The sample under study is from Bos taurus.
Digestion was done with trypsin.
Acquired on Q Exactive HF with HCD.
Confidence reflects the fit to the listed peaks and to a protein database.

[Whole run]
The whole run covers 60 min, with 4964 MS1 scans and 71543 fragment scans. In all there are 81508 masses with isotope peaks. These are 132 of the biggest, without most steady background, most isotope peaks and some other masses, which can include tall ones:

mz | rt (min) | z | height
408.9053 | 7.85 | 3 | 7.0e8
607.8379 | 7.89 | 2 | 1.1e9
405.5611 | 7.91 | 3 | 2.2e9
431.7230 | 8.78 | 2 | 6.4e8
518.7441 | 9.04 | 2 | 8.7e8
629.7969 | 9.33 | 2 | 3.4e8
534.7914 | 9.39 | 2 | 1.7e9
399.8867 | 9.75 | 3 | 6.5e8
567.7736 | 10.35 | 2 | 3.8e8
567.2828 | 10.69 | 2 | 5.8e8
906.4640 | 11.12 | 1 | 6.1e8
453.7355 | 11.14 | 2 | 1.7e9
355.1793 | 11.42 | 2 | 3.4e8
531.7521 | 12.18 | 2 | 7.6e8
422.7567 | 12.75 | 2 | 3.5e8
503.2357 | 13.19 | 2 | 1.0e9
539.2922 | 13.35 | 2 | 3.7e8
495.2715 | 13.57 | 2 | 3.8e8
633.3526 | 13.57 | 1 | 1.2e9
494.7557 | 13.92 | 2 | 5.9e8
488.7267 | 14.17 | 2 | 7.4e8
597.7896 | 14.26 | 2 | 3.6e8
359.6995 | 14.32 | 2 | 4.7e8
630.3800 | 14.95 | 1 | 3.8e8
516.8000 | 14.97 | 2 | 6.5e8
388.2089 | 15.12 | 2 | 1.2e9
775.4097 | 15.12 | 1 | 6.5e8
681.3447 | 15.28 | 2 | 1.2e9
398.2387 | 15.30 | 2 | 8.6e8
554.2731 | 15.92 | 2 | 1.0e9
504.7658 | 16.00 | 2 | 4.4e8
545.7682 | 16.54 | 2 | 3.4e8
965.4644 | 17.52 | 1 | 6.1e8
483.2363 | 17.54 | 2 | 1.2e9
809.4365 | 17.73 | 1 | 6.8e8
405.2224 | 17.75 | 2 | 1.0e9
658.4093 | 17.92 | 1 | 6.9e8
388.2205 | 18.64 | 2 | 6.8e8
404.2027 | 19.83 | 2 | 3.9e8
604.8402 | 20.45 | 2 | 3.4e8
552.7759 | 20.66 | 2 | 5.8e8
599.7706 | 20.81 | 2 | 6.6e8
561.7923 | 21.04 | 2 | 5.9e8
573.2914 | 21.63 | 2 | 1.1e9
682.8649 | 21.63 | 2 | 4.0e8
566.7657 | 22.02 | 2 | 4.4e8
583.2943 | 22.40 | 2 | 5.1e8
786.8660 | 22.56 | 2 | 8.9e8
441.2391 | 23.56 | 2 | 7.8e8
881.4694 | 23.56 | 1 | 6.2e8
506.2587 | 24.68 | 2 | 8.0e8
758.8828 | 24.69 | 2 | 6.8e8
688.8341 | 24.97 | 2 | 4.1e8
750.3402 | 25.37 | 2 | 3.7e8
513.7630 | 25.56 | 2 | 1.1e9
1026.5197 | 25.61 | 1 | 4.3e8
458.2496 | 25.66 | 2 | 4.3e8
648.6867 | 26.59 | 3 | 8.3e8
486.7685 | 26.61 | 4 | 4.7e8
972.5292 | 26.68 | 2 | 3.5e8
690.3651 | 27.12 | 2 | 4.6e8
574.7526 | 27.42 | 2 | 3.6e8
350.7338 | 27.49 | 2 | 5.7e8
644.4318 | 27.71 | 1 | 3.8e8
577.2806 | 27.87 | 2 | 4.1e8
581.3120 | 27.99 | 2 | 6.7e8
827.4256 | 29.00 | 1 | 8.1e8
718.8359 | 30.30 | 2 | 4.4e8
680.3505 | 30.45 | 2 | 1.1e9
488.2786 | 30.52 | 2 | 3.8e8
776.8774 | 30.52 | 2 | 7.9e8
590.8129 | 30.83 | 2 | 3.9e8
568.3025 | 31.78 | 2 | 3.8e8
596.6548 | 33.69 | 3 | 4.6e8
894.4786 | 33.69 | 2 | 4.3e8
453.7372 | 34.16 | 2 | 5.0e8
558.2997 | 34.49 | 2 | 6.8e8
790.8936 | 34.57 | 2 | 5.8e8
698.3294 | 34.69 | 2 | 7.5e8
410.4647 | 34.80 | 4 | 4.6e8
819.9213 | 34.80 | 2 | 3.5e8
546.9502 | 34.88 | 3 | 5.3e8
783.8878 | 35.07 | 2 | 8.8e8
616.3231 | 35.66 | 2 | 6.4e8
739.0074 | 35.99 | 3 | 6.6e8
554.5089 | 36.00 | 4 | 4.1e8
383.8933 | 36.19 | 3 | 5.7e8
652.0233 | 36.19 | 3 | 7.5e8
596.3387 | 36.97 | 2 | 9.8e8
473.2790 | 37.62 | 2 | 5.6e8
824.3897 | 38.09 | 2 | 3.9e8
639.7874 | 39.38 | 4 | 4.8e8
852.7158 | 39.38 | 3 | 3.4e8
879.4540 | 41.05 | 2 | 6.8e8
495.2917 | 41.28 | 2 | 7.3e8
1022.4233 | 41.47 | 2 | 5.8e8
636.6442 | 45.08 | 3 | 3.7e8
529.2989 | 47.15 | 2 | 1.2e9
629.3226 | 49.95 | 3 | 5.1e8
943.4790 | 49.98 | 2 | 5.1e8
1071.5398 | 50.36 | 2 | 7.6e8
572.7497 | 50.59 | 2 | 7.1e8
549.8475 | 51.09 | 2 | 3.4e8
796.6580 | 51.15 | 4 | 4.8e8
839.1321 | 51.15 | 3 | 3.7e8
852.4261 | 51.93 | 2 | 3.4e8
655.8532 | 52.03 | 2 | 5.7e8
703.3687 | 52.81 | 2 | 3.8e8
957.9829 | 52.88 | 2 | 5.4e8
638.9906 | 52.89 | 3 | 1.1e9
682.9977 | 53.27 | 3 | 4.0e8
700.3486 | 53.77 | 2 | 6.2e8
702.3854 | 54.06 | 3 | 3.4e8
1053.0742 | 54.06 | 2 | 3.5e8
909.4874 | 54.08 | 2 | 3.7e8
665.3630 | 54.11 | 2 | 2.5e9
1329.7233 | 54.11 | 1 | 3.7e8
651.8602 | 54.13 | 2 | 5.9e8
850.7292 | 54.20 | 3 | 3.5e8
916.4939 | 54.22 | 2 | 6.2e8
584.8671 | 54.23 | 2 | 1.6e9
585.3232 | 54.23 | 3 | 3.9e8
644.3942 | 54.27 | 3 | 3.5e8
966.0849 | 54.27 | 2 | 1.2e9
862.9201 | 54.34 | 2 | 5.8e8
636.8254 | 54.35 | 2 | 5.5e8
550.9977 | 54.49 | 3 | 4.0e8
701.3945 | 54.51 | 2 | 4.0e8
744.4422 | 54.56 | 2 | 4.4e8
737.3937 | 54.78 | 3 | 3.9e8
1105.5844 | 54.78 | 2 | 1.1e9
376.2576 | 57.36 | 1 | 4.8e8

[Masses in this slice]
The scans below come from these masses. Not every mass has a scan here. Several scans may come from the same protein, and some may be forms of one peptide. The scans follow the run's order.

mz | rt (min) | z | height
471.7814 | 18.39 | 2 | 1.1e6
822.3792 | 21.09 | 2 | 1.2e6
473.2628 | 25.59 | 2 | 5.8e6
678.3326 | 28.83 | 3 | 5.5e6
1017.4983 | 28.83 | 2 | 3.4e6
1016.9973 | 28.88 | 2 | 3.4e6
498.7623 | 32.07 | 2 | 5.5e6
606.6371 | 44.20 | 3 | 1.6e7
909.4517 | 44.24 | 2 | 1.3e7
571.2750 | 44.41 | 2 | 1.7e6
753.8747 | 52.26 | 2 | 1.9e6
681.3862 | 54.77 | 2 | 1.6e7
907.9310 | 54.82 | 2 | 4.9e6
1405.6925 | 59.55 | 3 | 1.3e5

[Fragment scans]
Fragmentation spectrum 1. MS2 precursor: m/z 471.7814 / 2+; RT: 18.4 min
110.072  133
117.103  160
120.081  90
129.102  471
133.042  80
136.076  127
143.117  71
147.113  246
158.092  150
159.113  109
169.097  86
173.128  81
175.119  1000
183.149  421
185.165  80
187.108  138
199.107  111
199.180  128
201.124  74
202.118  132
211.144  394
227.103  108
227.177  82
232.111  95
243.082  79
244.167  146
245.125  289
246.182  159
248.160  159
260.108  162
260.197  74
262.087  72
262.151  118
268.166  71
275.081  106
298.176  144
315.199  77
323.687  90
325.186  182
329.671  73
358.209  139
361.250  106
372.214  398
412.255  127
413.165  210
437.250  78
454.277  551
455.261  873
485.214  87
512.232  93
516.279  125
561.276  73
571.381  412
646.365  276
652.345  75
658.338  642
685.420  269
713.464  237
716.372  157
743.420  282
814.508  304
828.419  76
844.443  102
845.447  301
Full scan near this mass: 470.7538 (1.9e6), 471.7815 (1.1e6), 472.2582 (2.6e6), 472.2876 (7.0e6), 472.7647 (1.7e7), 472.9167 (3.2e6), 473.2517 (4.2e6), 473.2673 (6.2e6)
Ion assignments:
y1: 175.119
y6²⁺: 372.214
y6: 743.420
y5: 646.365
y1-NH3: 158.092
immonium F: 120.081
y5²⁺: 323.687
Interpretation: KAPPNLFR
Estimated confidence: 90%
Other possibilities: none in contention

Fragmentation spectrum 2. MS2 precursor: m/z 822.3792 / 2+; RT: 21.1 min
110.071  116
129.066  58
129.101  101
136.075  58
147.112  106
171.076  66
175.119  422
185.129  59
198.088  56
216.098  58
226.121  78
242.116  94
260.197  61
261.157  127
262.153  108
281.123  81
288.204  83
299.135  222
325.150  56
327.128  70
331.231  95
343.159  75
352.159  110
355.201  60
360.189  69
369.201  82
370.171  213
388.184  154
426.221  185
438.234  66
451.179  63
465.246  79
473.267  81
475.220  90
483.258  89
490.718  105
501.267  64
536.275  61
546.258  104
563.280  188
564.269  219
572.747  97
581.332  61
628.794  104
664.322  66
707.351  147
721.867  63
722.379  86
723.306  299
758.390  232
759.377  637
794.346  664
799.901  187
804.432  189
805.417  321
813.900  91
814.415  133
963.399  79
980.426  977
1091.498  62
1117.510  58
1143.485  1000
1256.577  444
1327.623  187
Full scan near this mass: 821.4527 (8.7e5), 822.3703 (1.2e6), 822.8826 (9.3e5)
Ion assignments:
y9: 1143.485
y8: 980.426
y7: 794.346
y10: 1256.577
y1: 175.119
y6: 723.306
b4-H2O: 299.135
b5-H2O: 370.171
y5: 563.280
y11: 1327.623
y4: 426.221
b5: 388.184
immonium H: 110.071
y8²⁺: 490.718
y10²⁺: 628.794
y5-NH3: 546.258
b6-H2O: 483.258
y3: 369.201
y8-NH3: 963.399
a5: 360.189
b7: 664.322
b6: 501.267
int. AL: 185.129
b3: 216.098
b2: 129.066
immonium Y: 136.075
b3-H2O: 198.088
Interpretation: AGSTALYWAC(cam)HGGHR
Estimated confidence: 99%
Other possibilities: none in contention

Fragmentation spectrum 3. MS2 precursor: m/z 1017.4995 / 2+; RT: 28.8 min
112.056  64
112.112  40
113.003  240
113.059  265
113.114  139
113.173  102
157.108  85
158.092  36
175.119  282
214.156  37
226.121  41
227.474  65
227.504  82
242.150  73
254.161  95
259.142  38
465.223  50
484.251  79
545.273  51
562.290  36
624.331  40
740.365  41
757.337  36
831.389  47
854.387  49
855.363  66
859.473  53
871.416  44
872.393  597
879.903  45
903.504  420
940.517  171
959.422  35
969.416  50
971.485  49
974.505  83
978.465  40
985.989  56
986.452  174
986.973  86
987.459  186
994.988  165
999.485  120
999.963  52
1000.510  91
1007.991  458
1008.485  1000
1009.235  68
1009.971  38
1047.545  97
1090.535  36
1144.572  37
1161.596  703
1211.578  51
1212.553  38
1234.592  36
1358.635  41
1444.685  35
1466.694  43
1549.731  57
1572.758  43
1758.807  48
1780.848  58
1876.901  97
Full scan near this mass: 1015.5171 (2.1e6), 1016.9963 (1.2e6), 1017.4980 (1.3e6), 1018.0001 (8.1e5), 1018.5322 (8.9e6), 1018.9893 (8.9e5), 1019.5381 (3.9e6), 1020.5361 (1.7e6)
Ion assignments:
p-NH3²⁺: 1008.485
y11: 1161.596
b7: 872.393
p-H2O²⁺: 1007.991
y1: 175.119
b8 isotope: 987.459
b8: 986.452
y10: 1047.545
y17: 1876.901
b2: 254.161
y1-H2O: 157.108
b4: 484.251
b7-NH3: 855.363
y14: 1549.731
y6-NH3: 545.273
b8-NH3: 969.416
b7-H2O: 854.387
y15-NH3²⁺: 831.389
b13: 1572.758
int. PQ: 226.121
b11: 1358.635
y2-NH3: 259.142
y11-NH3: 1144.572
y1-NH3: 158.092
y6: 562.290
Interpretation: RPTEIC(cam)DNPQFITGGATR via the M+1 peak
Estimated confidence: 99%
Other possibilities: none in contention

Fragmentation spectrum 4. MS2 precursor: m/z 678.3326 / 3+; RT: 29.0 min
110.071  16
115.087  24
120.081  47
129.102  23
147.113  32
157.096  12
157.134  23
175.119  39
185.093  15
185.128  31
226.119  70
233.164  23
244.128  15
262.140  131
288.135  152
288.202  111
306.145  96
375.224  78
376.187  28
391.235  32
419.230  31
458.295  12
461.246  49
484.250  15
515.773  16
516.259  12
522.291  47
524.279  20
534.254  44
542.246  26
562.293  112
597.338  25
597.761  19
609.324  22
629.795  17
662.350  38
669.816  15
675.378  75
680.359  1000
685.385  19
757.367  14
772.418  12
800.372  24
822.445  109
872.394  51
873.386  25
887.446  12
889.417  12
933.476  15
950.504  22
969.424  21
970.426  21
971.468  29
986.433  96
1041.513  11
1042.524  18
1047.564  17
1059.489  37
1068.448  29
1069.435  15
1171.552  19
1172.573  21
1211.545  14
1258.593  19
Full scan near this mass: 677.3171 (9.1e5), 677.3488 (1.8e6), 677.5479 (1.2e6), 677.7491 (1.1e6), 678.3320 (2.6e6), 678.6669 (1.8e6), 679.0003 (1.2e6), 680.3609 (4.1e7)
Ion assignments:
y6: 562.293
y8: 822.445
b8: 986.433
y7: 675.378
b7: 872.394
y5: 461.246
immonium F: 120.081
y1: 175.119
int. FITG: 419.230
b9²⁺: 542.246
b5: 597.338
y9: 950.504
y10²⁺: 524.279
b10-NH3²⁺: 597.761
y10: 1047.564
y10-NH3²⁺: 515.773
b4: 484.250
y9-NH3: 933.476
b10: 1211.545
b6: 757.367
Interpretation: RPTEIC(cam)DNPQFITGGATR
Estimated confidence: 99%
Other possibilities: none in contention

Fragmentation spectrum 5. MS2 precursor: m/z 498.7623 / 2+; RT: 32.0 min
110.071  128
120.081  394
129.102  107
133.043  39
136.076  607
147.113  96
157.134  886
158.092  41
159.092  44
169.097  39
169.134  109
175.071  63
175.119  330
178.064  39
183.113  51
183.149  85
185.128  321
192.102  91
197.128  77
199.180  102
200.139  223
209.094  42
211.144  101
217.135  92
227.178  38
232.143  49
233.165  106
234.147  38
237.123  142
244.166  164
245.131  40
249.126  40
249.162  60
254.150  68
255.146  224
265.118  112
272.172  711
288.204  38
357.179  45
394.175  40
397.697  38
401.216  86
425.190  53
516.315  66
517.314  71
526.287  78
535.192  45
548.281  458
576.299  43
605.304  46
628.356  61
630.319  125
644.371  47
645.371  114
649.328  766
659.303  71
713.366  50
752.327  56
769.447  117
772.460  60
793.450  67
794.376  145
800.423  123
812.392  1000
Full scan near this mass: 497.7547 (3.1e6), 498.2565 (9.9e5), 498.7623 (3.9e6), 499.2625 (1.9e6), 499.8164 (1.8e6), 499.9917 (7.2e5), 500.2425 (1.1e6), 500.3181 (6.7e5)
Ion assignments:
y6: 812.392
a2: 157.134
y5: 649.328
y2: 272.172
immonium Y: 136.076
y4: 548.281
immonium F: 120.081
y1: 175.119
b2: 185.128
y2-NH3: 255.146
y6-H2O: 794.376
int. YT-CO: 237.123
int. YT: 265.118
y3: 401.216
y1-NH3: 158.092
y6-H2O²⁺: 397.697
Interpretation: ALYTFEPR
Estimated confidence: 99%
Other possibilities: none in contention

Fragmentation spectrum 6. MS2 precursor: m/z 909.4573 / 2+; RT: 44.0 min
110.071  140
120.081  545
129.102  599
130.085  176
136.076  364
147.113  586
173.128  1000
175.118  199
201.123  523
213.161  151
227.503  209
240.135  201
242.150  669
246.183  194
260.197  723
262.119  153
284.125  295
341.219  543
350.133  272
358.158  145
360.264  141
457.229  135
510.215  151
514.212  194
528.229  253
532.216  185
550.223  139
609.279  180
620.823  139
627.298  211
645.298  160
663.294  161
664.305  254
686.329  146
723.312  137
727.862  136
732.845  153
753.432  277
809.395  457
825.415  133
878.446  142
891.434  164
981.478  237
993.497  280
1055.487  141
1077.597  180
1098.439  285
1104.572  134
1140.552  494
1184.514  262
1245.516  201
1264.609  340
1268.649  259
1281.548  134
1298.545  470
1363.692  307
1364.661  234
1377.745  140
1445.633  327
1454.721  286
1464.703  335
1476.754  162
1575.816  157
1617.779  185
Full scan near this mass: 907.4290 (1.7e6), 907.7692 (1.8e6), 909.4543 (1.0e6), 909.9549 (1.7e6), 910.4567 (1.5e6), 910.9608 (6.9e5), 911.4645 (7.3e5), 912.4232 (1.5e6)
Ion assignments:
a2: 173.128
y2: 260.197
y1-H2O: 129.102
y1: 147.113
immonium F: 120.081
b2: 201.123
y9: 1140.552
b11: 1298.545
y13²⁺: 809.395
immonium Y: 136.076
b12: 1445.633
y12: 1454.721
y8: 993.497
int. YGE: 350.133
b10: 1184.514
y10: 1268.649
b9²⁺: 528.229
y13: 1617.779
y1-NH3: 130.085
int. NF: 262.119
y7: 878.446
b12²⁺: 723.312
y12²⁺: 727.862
b11-NH3: 1281.548
b7: 825.415
Interpretation: SIYGEKFDDENFILK
Estimated confidence: 99%
Other possibilities: none in contention

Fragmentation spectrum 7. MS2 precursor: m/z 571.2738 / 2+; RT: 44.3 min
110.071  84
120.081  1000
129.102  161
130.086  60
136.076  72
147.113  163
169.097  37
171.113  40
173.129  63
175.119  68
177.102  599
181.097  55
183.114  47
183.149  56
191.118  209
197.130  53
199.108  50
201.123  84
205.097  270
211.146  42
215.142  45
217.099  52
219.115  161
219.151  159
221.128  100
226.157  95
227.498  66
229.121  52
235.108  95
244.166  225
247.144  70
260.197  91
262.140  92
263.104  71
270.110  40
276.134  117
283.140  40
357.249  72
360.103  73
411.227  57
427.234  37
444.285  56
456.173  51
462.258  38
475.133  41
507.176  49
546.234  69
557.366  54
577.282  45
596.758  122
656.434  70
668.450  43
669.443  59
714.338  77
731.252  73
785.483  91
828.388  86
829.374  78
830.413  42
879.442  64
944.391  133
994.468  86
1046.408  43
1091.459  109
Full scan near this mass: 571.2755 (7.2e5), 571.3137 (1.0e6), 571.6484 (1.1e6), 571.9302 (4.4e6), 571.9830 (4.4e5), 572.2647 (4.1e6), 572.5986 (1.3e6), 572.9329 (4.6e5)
Ion assignments:
immonium F: 120.081
y1: 147.113
y1-H2O: 129.102
a2: 235.108
y2: 260.197
y8: 994.468
int. DDE: 360.103
b2: 263.104
y7: 879.442
y1-NH3: 130.086
b4: 507.176
int. DDEN(deam): 475.133
Interpretation: FDDEN(deam)FILK
Estimated confidence: 65%
Other possibilities: something unlisted (35%)

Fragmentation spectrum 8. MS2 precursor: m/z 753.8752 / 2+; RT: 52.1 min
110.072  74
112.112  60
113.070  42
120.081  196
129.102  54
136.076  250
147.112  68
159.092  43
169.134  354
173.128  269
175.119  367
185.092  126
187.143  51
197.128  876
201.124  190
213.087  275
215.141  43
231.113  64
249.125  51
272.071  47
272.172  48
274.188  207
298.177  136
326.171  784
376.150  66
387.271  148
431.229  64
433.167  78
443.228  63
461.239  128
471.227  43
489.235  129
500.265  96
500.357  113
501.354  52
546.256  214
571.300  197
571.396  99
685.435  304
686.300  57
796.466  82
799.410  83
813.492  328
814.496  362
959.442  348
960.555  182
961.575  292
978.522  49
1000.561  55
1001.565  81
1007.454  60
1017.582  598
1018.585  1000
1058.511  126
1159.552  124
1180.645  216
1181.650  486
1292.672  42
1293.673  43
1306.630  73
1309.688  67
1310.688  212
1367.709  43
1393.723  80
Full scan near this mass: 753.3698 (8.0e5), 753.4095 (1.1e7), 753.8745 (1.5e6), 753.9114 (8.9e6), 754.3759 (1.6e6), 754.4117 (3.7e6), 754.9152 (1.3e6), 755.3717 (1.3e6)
Ion assignments:
y1: 175.119
y8: 959.442
a2: 173.128
y5: 571.300
immonium F: 120.081
b2: 201.124
y9: 1058.511
y10: 1159.552
y4: 500.265
y7: 799.410
y11: 1306.630
b4-H2O: 431.229
y2: 272.172
Interpretation: SIFTVC(cam)LDAPMPR
Estimated confidence: 99%
Other possibilities: none in contention

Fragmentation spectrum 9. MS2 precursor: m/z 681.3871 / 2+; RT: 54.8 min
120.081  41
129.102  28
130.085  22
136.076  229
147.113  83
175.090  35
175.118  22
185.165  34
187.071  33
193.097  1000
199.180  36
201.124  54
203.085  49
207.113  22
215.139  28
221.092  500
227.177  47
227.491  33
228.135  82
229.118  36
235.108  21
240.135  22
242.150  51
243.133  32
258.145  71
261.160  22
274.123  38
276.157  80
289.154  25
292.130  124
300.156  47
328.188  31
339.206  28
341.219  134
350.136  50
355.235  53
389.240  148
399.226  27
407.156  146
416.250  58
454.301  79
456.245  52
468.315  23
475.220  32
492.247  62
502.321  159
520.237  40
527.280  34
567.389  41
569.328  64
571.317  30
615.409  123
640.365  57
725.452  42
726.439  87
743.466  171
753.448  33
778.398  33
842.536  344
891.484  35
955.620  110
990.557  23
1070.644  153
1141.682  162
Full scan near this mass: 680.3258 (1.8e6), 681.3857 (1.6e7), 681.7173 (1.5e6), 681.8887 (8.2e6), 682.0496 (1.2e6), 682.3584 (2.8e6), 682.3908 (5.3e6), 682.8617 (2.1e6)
Ion assignments:
a2: 193.097
b2: 221.092
y7: 842.536
immonium Y: 136.076
y6: 743.466
y10: 1141.682
y4: 502.321
y9: 1070.644
y3: 389.240
b4: 407.156
int. IVQ: 341.219
b3: 292.130
y5: 615.409
y8: 955.620
y6-NH3: 726.439
y1: 147.113
int. VQ: 228.135
y2: 276.157
int. IVQL: 454.301
y2-H2O: 258.145
a5: 492.247
int. DI-CO: 201.124
int. QLL: 355.235
int. DIVQ: 456.245
int. QL: 242.150
int. YAD: 350.136
int. ADI: 300.156
int. LL: 227.177
y6-H2O: 725.452
b5: 520.237
int. LL-CO: 199.180
int. DI: 229.118
int. AD: 187.071
int. LE: 243.133
int. DIV: 328.188
int. LE-CO: 215.139
y1-H2O: 129.102
int. ADIV: 399.226
int. QLLL: 468.315
y1-NH3: 130.085
int. YA-CO: 207.113
int. YA: 235.108
Interpretation: GYADIVQLLLEK
Estimated confidence: 99%
Other possibilities: none in contention

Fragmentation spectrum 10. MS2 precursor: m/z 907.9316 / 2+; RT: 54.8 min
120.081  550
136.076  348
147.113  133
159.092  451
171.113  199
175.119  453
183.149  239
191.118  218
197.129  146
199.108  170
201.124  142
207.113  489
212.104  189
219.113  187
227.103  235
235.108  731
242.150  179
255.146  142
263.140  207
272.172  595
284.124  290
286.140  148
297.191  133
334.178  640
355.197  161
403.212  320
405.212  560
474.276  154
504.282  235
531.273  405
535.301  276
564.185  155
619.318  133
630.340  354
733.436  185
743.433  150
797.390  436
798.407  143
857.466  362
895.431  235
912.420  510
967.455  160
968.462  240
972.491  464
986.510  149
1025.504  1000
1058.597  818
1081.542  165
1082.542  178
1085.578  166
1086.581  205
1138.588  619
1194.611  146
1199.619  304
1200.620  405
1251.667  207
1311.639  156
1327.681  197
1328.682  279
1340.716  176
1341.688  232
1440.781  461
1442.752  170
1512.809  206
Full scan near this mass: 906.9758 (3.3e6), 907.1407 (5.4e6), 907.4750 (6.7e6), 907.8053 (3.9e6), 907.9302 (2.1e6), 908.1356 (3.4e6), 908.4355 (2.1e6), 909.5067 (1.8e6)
Ion assignments:
y8: 1025.504
y9: 1138.588
immonium F: 120.081
y7: 912.420
y1: 175.119
y6: 797.390
y4: 535.301
a2: 191.118
y10: 1251.667
b2: 219.113
Interpretation: FADDDLIIDFDNFVR
Estimated confidence: 99%
Other possibilities: none in contention
Likely interfering peptide: AYVAVLGDIM(ox)GTALQNLDNLVQMPR (3+, m/z 906.80): b2 235.108, y2 272.172, b3 334.178, y3 403.212, b4 405.212, b5 504.282, y4 531.273, y5 630.340, y7 857.466, y8 972.491, y9 1085.578, y10 1199.619, y11 1327.681

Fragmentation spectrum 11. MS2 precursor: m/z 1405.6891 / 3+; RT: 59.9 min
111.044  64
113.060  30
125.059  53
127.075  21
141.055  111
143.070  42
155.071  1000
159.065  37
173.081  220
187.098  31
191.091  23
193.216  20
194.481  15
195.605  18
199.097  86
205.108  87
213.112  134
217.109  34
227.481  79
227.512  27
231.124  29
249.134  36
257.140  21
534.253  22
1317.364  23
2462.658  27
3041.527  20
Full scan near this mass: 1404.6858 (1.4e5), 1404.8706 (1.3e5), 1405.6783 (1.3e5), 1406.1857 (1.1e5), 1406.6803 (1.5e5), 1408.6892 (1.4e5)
Ion assignments: none
Interpretation: no confident match

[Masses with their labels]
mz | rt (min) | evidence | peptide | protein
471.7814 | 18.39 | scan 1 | KAPPNLFR | CAPN2
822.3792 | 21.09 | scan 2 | AGSTALYWAC(cam)HGGHR | OSTF1
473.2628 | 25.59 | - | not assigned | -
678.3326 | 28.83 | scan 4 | RPTEIC(cam)DNPQFITGGATR | CAPN2
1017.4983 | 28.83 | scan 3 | RPTEIC(cam)DNPQFITGGATR via the M+1 peak | CAPN2
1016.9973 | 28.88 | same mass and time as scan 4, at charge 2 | RPTEIC(cam)DNPQFITGGATR | CAPN2
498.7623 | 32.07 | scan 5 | ALYTFEPR | OSTF1
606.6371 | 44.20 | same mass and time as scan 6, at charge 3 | SIYGEKFDDENFILK | PPIA
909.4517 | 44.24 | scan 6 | SIYGEKFDDENFILK | PPIA
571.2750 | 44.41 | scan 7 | FDDEN(deam)FILK (uncertain) | PPIA (or a close relative), if the peptide is right
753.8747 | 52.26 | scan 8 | SIFTVC(cam)LDAPMPR | CRAT
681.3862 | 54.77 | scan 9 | GYADIVQLLLEK | OSTF1
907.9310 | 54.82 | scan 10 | FADDDLIIDFDNFVR | CAPN2
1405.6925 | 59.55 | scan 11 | not assigned | -

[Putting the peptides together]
- Scans 1, 3, 4 and 10: 3 peptides of Calpain-2 catalytic subunit (CAPN2, Q27971). These scans cover residues 77-94, 219-226 and 650-664 of its 700 residues.
- Scans 2, 5 and 9: 3 peptides of Osteoclast-stimulating factor 1 (OSTF1, Q8MJ50). These scans cover residues 19-26, 105-119 and 151-162 of its 214 residues.